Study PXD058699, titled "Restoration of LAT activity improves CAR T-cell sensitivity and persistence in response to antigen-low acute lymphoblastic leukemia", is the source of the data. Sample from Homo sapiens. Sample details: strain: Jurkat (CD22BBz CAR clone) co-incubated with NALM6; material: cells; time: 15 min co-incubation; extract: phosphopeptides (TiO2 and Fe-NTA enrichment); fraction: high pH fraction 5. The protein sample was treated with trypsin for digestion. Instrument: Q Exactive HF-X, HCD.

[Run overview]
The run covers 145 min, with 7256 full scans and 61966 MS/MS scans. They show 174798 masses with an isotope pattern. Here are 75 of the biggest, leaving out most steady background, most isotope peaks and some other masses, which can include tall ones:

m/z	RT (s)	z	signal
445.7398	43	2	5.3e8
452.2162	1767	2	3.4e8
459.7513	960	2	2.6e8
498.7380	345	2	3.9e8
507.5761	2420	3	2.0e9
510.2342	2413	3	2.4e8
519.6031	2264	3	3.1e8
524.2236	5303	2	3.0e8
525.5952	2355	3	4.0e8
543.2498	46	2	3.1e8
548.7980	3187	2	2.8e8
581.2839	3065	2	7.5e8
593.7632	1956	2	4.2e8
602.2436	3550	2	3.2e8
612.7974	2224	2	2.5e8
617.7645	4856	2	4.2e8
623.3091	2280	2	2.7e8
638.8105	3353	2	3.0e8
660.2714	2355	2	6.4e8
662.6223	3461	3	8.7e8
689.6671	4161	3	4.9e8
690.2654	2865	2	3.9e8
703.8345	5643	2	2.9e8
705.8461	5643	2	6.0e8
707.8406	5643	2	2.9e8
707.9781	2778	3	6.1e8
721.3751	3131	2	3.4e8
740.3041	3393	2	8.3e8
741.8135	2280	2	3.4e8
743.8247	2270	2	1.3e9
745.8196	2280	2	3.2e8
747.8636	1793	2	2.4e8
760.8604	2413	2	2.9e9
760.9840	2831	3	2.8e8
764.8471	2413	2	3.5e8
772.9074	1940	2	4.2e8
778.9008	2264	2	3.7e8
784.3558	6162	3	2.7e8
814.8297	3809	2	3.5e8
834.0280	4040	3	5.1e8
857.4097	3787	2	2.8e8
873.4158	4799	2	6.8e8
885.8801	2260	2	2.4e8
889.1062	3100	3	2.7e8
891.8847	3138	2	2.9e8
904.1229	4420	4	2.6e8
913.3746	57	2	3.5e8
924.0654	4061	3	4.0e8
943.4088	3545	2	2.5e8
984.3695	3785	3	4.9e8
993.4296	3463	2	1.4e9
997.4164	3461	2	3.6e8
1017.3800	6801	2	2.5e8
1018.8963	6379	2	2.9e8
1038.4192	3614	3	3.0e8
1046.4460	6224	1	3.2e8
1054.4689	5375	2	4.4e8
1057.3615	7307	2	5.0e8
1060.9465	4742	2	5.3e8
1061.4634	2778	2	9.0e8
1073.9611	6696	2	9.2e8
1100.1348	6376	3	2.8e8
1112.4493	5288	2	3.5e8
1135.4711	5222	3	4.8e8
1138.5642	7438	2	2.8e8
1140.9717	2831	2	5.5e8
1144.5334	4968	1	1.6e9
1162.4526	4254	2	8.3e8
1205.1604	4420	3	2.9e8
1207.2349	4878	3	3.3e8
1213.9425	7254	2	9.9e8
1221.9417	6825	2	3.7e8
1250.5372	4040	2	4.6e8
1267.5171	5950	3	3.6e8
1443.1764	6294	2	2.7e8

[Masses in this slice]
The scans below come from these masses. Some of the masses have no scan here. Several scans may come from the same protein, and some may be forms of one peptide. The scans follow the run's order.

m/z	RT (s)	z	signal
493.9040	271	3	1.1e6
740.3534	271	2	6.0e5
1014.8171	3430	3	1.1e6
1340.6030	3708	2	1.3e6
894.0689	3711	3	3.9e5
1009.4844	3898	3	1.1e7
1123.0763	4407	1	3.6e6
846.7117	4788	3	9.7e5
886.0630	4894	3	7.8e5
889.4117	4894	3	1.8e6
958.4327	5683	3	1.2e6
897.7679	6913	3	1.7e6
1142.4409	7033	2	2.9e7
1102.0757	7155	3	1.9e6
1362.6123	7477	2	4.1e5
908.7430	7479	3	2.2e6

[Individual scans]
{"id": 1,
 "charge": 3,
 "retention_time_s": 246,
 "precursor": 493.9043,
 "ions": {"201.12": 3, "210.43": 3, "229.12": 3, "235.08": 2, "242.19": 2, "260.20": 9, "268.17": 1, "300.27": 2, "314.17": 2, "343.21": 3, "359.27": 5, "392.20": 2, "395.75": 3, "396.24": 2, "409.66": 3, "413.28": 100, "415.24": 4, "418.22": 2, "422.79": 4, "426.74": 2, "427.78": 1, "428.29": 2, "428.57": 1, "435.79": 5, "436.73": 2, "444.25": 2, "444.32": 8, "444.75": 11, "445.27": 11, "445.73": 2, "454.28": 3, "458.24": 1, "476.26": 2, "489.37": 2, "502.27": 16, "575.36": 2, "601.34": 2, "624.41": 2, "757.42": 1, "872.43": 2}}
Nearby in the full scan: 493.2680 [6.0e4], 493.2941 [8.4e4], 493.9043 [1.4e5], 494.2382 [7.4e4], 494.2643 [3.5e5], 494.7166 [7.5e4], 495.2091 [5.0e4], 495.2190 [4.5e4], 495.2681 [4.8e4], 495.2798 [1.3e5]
Assigned peaks:
* 268.17 = y2
* 415.24 = y3
* 502.27 = y4
* 601.34 = y5
* 454.28 = b4
Proposed sequence: SK[+4.0251]HPSGS[+79.9663]NVSFSR[+6.0201]
Reliability: 0.30
Not ruled out: SK[+4.0251]HPS[+79.9663]GSNVSFSR[+6.0201] (0.30); S[+79.9663]K[+4.0251]HPSGSNVSFSR[+6.0201] (0.15)
Same sequence; the site is what is uncertain.

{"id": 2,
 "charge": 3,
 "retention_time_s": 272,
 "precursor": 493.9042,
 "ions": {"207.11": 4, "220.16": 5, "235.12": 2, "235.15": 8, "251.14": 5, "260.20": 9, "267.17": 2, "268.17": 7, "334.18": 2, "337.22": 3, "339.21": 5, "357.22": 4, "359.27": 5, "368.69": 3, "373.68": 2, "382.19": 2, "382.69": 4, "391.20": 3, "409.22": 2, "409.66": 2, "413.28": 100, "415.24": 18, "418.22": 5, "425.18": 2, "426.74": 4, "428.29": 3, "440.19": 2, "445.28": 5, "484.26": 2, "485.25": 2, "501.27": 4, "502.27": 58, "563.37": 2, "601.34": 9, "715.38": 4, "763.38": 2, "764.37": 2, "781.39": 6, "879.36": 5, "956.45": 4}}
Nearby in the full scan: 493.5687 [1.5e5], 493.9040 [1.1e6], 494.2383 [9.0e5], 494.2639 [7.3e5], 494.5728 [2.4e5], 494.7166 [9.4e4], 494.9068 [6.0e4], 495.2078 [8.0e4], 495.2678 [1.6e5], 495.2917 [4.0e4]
Assigned peaks:
* 268.17 = y2
* 415.24 = y3
* 502.27 = y4
* 601.34 = y5
* 715.38 = y6
* 220.16 = b2
* 357.22 = b3
* 879.36 = b8
* 440.19 = b8^2
* 251.14 = y2-17
* 484.26 = y4-18
* 339.21 = b3-18
* 334.18 = b7-98^2
* 781.39 = b8-98
* 391.20 = b8-98^2
* 235.12 = int(HP)
Proposed sequence: SK[+4.0251]HPS[+79.9663]GSNVSFSR[+6.0201]
Reliability: 0.65
Not ruled out: SK[+4.0251]HPSGS[+79.9663]NVSFSR[+6.0201] (0.30)
Same sequence; the site is what is uncertain.

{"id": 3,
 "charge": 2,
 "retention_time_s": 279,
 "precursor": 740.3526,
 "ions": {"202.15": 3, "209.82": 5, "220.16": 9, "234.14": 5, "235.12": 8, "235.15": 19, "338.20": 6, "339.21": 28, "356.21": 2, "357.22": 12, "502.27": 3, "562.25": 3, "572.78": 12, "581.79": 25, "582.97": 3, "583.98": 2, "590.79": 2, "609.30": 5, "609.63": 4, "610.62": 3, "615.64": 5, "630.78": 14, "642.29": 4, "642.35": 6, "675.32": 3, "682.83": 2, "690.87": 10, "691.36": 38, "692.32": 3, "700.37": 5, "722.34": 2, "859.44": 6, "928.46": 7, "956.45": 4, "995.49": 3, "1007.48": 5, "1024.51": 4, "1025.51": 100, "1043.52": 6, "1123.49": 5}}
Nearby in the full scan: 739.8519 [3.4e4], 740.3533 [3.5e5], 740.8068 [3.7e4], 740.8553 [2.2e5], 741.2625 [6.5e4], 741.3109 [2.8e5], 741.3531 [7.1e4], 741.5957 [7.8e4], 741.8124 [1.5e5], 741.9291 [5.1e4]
Assigned peaks:
* 502.27 = y4
* 859.44 = y8
* 1123.49 = y10
* 562.25 = y10^2
* 630.78 = y11^2
* 220.16 = b2
* 357.22 = b3
* 928.46 = y9-98
* 1025.51 = y10-98
* 581.79 = y11-98^2
* 202.15 = b2-18
* 339.21 = b3-18
* 691.36 = p-98^2
* 235.12 = int(HP)
Proposed sequence: SK[+4.0251]HPS[+79.9663]GSNVSFSR[+6.0201]
Reliability: 0.80

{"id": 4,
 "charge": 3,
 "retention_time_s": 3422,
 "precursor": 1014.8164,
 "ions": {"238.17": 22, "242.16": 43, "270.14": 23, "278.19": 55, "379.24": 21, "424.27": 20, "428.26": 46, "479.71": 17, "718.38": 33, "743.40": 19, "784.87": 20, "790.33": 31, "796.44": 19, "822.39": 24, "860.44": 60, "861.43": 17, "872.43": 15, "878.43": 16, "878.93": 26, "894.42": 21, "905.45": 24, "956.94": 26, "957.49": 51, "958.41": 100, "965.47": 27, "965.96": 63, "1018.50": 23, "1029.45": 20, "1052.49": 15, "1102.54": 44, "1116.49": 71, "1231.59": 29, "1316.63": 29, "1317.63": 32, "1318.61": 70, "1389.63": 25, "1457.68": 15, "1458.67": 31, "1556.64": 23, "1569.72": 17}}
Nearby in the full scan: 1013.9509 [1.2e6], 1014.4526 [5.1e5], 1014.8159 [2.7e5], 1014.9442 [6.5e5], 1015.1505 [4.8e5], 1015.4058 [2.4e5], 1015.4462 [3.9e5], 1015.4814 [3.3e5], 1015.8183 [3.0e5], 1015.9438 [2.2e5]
Assigned peaks:
* 379.24 = y3
* 790.33 = y6
* 958.41 = y8
* 479.71 = y8^2
* 1029.45 = y9
* 1116.49 = y10
* 1316.63 = y12
* 718.38 = b6
* 784.87 = b15^2
* 860.44 = y8-98
* 894.42 = y8-64
* 1018.50 = y10-98
* 1052.49 = y10-64
* 965.96 = y19-98^2
* 905.45 = b18-18^2
* 1317.63 = y12 M+1
Proposed sequence: ISR[+6.0201]EPEPAAGPQAEESATVSAPAPM[+15.9949]S[+79.9663]PTR[+6.0201]
Reliability: 0.90

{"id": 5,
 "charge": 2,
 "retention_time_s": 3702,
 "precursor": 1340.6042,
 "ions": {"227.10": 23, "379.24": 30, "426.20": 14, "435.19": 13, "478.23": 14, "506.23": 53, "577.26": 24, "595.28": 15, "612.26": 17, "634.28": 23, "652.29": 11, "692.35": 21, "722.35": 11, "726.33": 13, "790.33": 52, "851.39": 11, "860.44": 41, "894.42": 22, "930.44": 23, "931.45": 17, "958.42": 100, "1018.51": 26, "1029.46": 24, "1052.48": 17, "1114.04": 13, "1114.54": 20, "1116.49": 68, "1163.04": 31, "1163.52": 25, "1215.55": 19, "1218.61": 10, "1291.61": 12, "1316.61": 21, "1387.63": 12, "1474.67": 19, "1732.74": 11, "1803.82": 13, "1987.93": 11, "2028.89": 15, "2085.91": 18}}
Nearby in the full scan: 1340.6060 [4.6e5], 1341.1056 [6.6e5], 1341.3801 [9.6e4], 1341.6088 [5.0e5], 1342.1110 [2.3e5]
Compared with scan 4, this peptide measures about 362.23 Da lighter. The peaks in common include scan 4's y3, y6, y8, y9, y10 and y12.
Assigned peaks:
* 379.24 = y3
* 790.33 = y6
* 958.42 = y8
* 1029.46 = y9
* 1116.49 = y10
* 1215.55 = y11
* 1316.61 = y12
* 1387.63 = y13
* 1474.67 = y14
* 1732.74 = y16
* 1803.82 = y17
* 2028.89 = y19
* 2085.91 = y20
* 1163.04 = y23^2
* 227.10 = b2
* 595.28 = b6
* 652.29 = b7
* 1987.93 = b21
* 692.35 = y6-98
* 726.33 = y6-64
* 860.44 = y8-98
* 894.42 = y8-64
* 1018.51 = y10-98
* 1052.48 = y10-64
* 1218.61 = y12-98
* 1114.04 = y23-98^2
* 435.19 = b4-18
* 506.23 = b5-18
* 577.26 = b6-18
* 634.28 = b7-18
* 930.44 = b10-18
* 1291.61 = p-98^2
* 426.20 = int(PQAE)
* 1114.54 = y23-98^2 M+1
Proposed sequence: EPEPAAGPQAEESATVSAPAPM[+15.9949]S[+79.9663]PTR[+6.0201]
Reliability: 0.98

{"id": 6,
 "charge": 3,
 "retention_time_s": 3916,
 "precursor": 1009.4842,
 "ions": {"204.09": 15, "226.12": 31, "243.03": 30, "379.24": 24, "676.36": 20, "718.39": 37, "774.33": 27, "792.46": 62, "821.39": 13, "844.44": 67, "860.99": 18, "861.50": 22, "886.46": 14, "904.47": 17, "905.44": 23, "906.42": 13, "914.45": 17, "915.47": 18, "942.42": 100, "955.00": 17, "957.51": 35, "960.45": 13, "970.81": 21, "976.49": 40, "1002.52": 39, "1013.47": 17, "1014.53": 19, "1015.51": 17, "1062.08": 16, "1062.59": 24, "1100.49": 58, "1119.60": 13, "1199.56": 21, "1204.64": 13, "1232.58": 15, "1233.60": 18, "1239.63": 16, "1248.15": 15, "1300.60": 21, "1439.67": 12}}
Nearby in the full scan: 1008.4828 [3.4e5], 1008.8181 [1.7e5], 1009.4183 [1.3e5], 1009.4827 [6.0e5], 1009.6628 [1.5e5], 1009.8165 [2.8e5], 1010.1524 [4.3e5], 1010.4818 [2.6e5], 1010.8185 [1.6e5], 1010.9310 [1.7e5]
Compared with scan 4, the neutral mass is about 16.00 Da lighter. Recurring here: that scan's b6 and y3. Moved by the same mass: scan 4's y6 to 774.33, y8 to 942.42, y9 to 1013.47, y10 to 1100.49, y12 to 1300.60.
Assigned peaks:
* 379.24 = y3
* 774.33 = y6
* 942.42 = y8
* 1013.47 = y9
* 1100.49 = y10
* 1199.56 = y11
* 1300.60 = y12
* 718.39 = b6
* 886.46 = b8
* 957.51 = b9
* 1014.53 = b10
* 1239.63 = b12
* 914.45 = b18^2
* 676.36 = y6-98
* 844.44 = y8-98
* 915.47 = y9-98
* 1002.52 = y10-98
* 905.44 = b18-18^2
* 1232.58 = b25-17^2
* 226.12 = int(PQ)
Proposed sequence: ISR[+6.0201]EPEPAAGPQAEESATVSAPAPMS[+79.9663]PTR[+6.0201]
Reliability: 0.90

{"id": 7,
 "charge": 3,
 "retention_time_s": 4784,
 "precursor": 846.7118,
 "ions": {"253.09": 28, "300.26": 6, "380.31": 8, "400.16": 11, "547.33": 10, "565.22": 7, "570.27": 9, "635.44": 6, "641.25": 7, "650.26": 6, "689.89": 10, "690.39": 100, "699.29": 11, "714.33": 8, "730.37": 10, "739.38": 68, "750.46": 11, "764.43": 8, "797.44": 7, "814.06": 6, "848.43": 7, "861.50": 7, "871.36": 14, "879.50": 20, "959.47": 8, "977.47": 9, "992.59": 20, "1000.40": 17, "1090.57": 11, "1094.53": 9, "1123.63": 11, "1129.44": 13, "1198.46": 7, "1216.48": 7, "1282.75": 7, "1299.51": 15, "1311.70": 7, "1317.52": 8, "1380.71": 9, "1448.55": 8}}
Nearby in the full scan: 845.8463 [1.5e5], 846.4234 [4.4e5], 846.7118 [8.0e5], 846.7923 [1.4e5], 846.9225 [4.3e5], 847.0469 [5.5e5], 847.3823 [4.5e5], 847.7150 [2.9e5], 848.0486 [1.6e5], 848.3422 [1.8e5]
Assigned peaks:
* 380.31 = y3
* 848.43 = y7
* 977.47 = y8
* 1090.57 = y9
* 253.09 = b2
* 400.16 = b3
* 570.27 = b5
* 871.36 = b8
* 1000.40 = b9
* 1129.44 = b10
* 565.22 = b10^2
* 1216.48 = b11
* 1317.52 = b12
* 1448.55 = b13
* 635.44 = y6-98
* 750.46 = y7-98
* 879.50 = y8-98
* 959.47 = y8-18
* 992.59 = y9-98
* 1123.63 = y10-98
* 1311.70 = y12-98
* 1094.53 = y20-98^2
* 1198.46 = b11-18
* 1299.51 = b12-18
* 650.26 = b12-18^2
* 814.06 = p-98^3
Proposed sequence: DHFGLEGDEESTMLEDSVS[+79.9663]PK[+4.0251]K[+4.0251]
Reliability: 0.75
Not ruled out: DHFGLEGDEESTMLEDS[+79.9663]VSPK[+4.0251]K[+4.0251] (0.20)
Same sequence; the site is what is uncertain.

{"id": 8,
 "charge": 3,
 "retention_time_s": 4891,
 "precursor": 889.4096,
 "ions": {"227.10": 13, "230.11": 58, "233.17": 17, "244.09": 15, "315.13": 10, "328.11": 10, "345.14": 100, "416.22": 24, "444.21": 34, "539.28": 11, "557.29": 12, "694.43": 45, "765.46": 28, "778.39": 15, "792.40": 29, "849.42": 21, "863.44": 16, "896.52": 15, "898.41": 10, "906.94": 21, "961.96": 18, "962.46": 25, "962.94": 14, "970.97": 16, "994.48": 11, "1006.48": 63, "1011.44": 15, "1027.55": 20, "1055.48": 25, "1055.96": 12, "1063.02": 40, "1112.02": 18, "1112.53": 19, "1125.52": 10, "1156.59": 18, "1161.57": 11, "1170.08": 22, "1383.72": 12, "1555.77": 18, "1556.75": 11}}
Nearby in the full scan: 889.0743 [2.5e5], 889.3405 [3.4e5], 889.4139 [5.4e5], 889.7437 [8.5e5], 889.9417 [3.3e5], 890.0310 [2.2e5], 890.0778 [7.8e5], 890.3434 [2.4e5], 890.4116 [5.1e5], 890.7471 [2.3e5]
Assigned peaks:
* 792.40 = y7
* 863.44 = y8
* 994.48 = y9
* 1125.52 = y10
* 898.41 = y17^2
* 1055.48 = y20^2
* 1112.02 = y21^2
* 1161.57 = y22^2
* 230.11 = b2
* 345.14 = b3
* 444.21 = b4
* 557.29 = b5
* 694.43 = y7-98
* 765.46 = y8-98
* 896.52 = y9-98
* 1027.55 = y10-98
* 1156.59 = y11-98
* 1383.72 = y13-98
* 1555.77 = y15-98
* 778.39 = y15-98^2
* 849.42 = y17-98^2
* 906.94 = y18-98^2
* 970.97 = y19-98^2
* 1011.44 = y19-17^2
* 1006.48 = y20-98^2
* 1063.02 = y21-98^2
* 1170.08 = y23-98^2
* 328.11 = b3-17
* 539.28 = b5-18
* 416.22 = a4
* 244.09 = int(QD)
* 315.13 = int(AQD)
Proposed sequence: TQDVLAQDAAGDNLEMMAPSR[+6.0201]GS[+79.9663]AK[+4.0251]
Reliability: 0.60
Not ruled out: TQDVLAQDAAGDNLEMMAPS[+79.9663]R[+6.0201]GSAK[+4.0251] (0.40)
Same sequence; the site is what is uncertain.

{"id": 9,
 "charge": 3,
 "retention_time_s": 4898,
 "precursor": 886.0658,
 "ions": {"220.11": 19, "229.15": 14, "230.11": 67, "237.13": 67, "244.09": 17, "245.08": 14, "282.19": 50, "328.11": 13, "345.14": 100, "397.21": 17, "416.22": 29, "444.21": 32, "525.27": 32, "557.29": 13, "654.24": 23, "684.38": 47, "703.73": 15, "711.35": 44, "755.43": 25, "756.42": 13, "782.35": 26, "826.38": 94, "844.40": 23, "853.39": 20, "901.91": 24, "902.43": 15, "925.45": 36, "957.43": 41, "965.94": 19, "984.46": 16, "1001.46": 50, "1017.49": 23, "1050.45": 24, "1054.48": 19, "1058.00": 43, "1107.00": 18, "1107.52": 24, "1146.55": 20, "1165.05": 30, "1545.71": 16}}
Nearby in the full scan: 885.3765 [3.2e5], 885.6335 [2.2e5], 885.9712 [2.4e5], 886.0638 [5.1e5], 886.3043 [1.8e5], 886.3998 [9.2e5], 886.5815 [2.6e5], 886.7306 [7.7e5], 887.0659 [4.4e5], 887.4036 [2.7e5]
Assigned peaks:
* 782.35 = y7
* 853.39 = y8
* 1050.45 = y20^2
* 1107.00 = y21^2
* 230.11 = b2
* 345.14 = b3
* 444.21 = b4
* 557.29 = b5
* 684.38 = y7-98
* 1017.49 = y10-98
* 1146.55 = y11-98
* 1545.71 = y15-98
* 844.40 = y17-98^2
* 901.91 = y18-98^2
* 965.94 = y19-98^2
* 1001.46 = y20-98^2
* 1058.00 = y21-98^2
* 1165.05 = y23-98^2
* 328.11 = b3-17
* 416.22 = a4
* 244.09 = int(QD)
Proposed sequence: TQDVLAQDAAGDNLEMMAPSRGS[+79.9663]AK
Reliability: 0.60
Not ruled out: TQDVLAQDAAGDNLEMMAPS[+79.9663]RGSAK (0.40)
Same sequence; the site is what is uncertain.

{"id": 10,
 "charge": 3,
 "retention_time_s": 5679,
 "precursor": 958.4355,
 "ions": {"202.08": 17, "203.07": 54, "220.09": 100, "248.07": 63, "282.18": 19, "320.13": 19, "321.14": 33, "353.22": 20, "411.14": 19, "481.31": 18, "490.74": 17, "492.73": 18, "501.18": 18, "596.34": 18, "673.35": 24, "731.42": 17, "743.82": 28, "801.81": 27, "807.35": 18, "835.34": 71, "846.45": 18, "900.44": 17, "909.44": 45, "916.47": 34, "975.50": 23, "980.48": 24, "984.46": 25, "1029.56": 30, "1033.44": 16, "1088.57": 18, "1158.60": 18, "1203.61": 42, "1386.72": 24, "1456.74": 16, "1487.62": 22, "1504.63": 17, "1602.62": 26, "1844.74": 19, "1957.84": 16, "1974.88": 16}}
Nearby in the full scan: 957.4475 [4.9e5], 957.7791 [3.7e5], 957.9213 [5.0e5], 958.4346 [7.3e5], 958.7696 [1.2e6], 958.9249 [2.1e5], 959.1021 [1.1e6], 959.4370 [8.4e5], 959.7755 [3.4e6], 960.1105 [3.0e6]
Assigned peaks:
* 220.09 = y2
* 321.14 = y3
* 673.35 = y7
* 916.47 = y9
* 1029.56 = y10
* 1158.60 = y11
* 1386.72 = y13
* 248.07 = b2
* 411.14 = b3
* 835.34 = b7
* 1033.44 = b9
* 1602.62 = b14
* 801.81 = b14^2
* 1844.74 = b16
* 1957.84 = b17
* 202.08 = y2-18
* 203.07 = y2-17
* 1504.63 = b14-98
* 1974.88 = b18-98
* 282.18 = int(PIA)
* 353.22 = int(PIAA)
Proposed sequence: SC[+57.0215]YSSLHPTS[+79.9663]SSIDLELDKPIAATSN
Reliability: 0.40
Not ruled out: SC[+57.0215]YSSLHPTSS[+79.9663]SIDLELDKPIAATSN (0.35); SC[+57.0215]YSSLHPTSSS[+79.9663]IDLELDKPIAATSN (0.20)
Same sequence; the site is what is uncertain.

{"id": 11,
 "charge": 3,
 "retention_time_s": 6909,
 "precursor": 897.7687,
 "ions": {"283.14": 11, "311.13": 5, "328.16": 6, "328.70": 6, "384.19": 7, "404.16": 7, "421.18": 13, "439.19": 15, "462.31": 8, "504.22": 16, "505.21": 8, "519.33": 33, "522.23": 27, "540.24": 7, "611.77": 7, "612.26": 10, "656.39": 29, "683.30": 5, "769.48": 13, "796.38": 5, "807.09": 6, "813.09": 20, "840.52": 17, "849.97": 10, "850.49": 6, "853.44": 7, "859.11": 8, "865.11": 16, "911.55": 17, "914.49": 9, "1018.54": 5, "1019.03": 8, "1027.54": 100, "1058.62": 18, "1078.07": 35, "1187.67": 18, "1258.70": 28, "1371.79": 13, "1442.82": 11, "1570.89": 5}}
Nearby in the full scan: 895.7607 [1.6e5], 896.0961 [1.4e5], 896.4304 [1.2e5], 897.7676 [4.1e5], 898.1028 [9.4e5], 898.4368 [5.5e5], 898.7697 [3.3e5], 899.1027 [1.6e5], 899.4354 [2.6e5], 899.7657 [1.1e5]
Assigned peaks:
* 462.31 = y4
* 519.33 = y5
* 656.39 = y6
* 328.70 = y6^2
* 769.48 = y7
* 840.52 = y8
* 911.55 = y9
* 1058.62 = y10
* 1187.67 = y11
* 1258.70 = y12
* 1371.79 = y13
* 1442.82 = y14
* 1570.89 = y15
* 849.97 = y17^2
* 914.49 = y18^2
* 1027.54 = y20^2
* 1078.07 = y21^2
* 813.09 = y24^3
* 1018.54 = y20-18^2
* 1019.03 = y20-17^2
* 311.13 = b4-98
* 439.19 = b5-98
* 540.24 = b6-98
* 865.11 = p-98^3
* 283.14 = int(PGQ)
* 328.16 = int(GAQA)
* 384.19 = int(PGQT)
* 612.26 = int(PEEGAQ)
Proposed sequence: SS[+79.9663]PGQTPEEGAQALAEFAALHGPALR[+6.0201]
Reliability: 0.85
Not ruled out: S[+79.9663]SPGQTPEEGAQALAEFAALHGPALR[+6.0201] (0.10)
Same sequence; the site is what is uncertain.

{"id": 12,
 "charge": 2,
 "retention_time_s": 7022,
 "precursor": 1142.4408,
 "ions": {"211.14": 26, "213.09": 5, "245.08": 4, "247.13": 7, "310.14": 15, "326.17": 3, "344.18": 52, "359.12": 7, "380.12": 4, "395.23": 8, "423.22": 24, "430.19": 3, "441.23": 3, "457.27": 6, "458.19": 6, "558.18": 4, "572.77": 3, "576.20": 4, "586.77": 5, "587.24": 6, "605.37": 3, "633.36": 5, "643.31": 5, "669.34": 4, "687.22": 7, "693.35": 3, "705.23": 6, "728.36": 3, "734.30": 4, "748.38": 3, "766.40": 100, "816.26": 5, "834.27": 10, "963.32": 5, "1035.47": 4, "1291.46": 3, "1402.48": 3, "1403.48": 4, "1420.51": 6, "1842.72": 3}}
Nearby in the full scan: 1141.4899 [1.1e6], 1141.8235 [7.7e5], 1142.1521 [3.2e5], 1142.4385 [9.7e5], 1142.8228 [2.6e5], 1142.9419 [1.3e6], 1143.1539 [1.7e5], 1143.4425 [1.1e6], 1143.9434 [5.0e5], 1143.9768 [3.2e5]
Assigned peaks:
* 247.13 = y2
* 344.18 = y3
* 457.27 = y4
* 669.34 = y6
* 766.40 = y7
* 245.08 = b2
* 359.12 = b3
* 458.19 = b4
* 734.30 = b6
* 326.17 = y3-18
* 748.38 = y7-18
* 1291.46 = b11-98
* 1420.51 = b12-98
* 1842.72 = b16-98
* 430.19 = a4
* 211.14 = int(LP)
* 213.09 = int(PD)
* 310.14 = int(PPD)
* 423.22 = int(PPDL)
* 633.36 = int(PPDLPL)
Proposed sequence: DENVEFDS[+79.9663]DEEEPPDLPLD
Reliability: 0.99

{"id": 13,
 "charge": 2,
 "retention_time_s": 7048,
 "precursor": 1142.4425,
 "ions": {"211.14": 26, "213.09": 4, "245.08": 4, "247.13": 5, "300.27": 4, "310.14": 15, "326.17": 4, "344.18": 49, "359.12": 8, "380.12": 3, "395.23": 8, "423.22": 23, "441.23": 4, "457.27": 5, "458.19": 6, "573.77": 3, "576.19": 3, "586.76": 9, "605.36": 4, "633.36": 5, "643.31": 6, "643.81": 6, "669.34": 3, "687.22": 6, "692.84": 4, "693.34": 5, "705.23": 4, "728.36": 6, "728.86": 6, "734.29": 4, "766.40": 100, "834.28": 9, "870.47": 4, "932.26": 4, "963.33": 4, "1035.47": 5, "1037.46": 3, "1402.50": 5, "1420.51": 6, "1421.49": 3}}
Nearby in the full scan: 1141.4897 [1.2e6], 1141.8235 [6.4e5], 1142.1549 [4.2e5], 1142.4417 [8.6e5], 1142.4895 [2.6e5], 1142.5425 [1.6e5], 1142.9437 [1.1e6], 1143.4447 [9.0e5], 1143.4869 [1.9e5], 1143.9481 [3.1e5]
Same precursor as scan 12 and at about the same time. The peaks in common include scan 12's b3, b4, b6, y2, y3, y4, y6 and y7.
Assigned peaks:
* 247.13 = y2
* 344.18 = y3
* 457.27 = y4
* 669.34 = y6
* 766.40 = y7
* 245.08 = b2
* 359.12 = b3
* 458.19 = b4
* 734.29 = b6
* 326.17 = y3-18
* 1420.51 = b12-98
* 211.14 = int(LP)
* 213.09 = int(PD)
* 310.14 = int(PPD)
* 423.22 = int(PPDL)
* 633.36 = int(PPDLPL)
Proposed sequence: DENVEFDS[+79.9663]DEEEPPDLPLD
Reliability: 0.99

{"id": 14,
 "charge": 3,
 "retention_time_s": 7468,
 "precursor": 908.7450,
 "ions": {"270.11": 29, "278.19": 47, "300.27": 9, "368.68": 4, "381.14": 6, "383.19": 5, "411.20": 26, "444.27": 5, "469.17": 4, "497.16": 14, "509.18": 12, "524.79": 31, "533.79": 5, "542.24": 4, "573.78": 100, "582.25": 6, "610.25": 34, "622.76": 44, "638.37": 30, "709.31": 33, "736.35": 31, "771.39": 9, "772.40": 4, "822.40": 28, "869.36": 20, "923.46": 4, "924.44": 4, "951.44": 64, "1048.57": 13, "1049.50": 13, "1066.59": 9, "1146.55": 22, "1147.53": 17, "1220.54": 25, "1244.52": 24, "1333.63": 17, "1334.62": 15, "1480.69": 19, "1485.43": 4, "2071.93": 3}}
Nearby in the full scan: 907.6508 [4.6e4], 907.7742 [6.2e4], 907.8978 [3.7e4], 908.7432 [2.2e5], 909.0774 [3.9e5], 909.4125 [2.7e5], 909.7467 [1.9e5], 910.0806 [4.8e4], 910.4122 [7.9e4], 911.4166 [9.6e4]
Assigned peaks:
* 278.19 = y2
* 542.24 = y4
* 736.35 = y6
* 368.68 = y6^2
* 1244.52 = y10
* 622.76 = y10^2
* 497.16 = b4
* 610.25 = b5
* 709.31 = b6
* 822.40 = b7
* 951.44 = b8
* 1220.54 = b11
* 1333.63 = b12
* 1480.69 = b13
* 444.27 = y4-98
* 638.37 = y6-98
* 1146.55 = y10-98
* 573.78 = y10-98^2
* 469.17 = a4
* 582.25 = a5
* 270.11 = int(PGD)
* 383.19 = int(PGDL)
* 509.18 = int(PPFS[+79.9663])
Proposed sequence: DDEHIVLEPGDLFPPFS[+79.9663]PPPS[+79.9663]PR[+6.0201]
Reliability: 0.99

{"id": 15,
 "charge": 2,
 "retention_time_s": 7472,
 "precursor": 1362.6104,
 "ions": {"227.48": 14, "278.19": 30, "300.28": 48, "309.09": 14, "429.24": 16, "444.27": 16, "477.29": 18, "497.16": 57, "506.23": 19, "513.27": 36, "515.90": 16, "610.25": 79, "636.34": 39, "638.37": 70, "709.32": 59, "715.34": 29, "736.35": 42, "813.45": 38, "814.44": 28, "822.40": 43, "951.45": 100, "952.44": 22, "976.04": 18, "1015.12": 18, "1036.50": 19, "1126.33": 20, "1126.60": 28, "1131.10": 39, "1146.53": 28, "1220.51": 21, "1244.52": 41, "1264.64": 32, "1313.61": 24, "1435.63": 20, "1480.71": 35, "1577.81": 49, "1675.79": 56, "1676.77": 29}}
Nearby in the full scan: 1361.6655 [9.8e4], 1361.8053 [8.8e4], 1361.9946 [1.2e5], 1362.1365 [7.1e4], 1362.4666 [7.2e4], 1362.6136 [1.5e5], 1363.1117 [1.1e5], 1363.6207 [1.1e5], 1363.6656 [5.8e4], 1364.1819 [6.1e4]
Same neutral mass as scan 14, in a different charge state and at about the same time. Shared peaks include that scan's b5, b6, b7, b8, b13, y2, y6 and y10.
Assigned peaks:
* 278.19 = y2
* 736.35 = y6
* 1244.52 = y10
* 497.16 = b4
* 610.25 = b5
* 709.32 = b6
* 822.40 = b7
* 951.45 = b8
* 1480.71 = b13
* 444.27 = y4-98
* 638.37 = y6-98
* 952.44 = y8-98
* 1675.79 = y15-98
* 1313.61 = p-98^2
Proposed sequence: DDEHIVLEPGDLFPPFS[+79.9663]PPPS[+79.9663]PR[+6.0201]
Reliability: 0.90

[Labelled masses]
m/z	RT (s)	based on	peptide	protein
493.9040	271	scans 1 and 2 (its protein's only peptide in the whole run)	SK[+4.0251]HPS[+79.9663]GSNVSFSR[+6.0201] (site uncertain)	TMEM94 (rests on one peptide)
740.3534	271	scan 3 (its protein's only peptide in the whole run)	SK[+4.0251]HPS[+79.9663]GSNVSFSR[+6.0201] (uncertain)	TMEM94, if the peptide is right (rests on one peptide)
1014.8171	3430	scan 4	ISR[+6.0201]EPEPAAGPQAEESATVSAPAPM[+15.9949]S[+79.9663]PTR[+6.0201]	SCNM1
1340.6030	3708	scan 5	EPEPAAGPQAEESATVSAPAPM[+15.9949]S[+79.9663]PTR[+6.0201]	SCNM1
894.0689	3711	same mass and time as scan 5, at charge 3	EPEPAAGPQAEESATVSAPAPM[+15.9949]S[+79.9663]PTR[+6.0201]	SCNM1
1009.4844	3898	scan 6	ISR[+6.0201]EPEPAAGPQAEESATVSAPAPMS[+79.9663]PTR[+6.0201]	SCNM1
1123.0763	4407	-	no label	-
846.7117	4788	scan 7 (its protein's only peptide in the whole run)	DHFGLEGDEESTMLEDSVS[+79.9663]PK[+4.0251]K[+4.0251] (site uncertain)	TLN1 (rests on one peptide)
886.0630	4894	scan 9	TQDVLAQDAAGDNLEMMAPSRGS[+79.9663]AK (site uncertain)	CEP131
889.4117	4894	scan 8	TQDVLAQDAAGDNLEMMAPSR[+6.0201]GS[+79.9663]AK[+4.0251] (site uncertain)	CEP131
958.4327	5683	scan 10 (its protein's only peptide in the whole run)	SC[+57.0215]YSSLHPTS[+79.9663]SSIDLELDKPIAATSN (site uncertain)	MTMR3 (rests on one peptide)
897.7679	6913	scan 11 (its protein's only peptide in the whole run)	SS[+79.9663]PGQTPEEGAQALAEFAALHGPALR[+6.0201] (site uncertain)	TTLL12 (rests on one peptide)
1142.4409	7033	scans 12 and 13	DENVEFDS[+79.9663]DEEEPPDLPLD	SCNM1
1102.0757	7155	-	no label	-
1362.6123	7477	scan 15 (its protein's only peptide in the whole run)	DDEHIVLEPGDLFPPFS[+79.9663]PPPS[+79.9663]PR[+6.0201]	TMEM94 (rests on one peptide)
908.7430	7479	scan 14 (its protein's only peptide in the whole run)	DDEHIVLEPGDLFPPFS[+79.9663]PPPS[+79.9663]PR[+6.0201]	TMEM94 (rests on one peptide)

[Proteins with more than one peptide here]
- Scans 2, 14 and 15: 2 peptides of Transmembrane protein 94 (TMEM94, Q12767). These scans cover residues 205-227 and 509-521 of its 1356 residues. Scans 1 and 3 may belong here too.
- Scans 4, 5, 6, 12 and 13: 3 peptides of Sodium channel modifier 1 (SCNM1, Q9BWG6). These scans cover residues 158-186 and 212-230 of its 230 residues.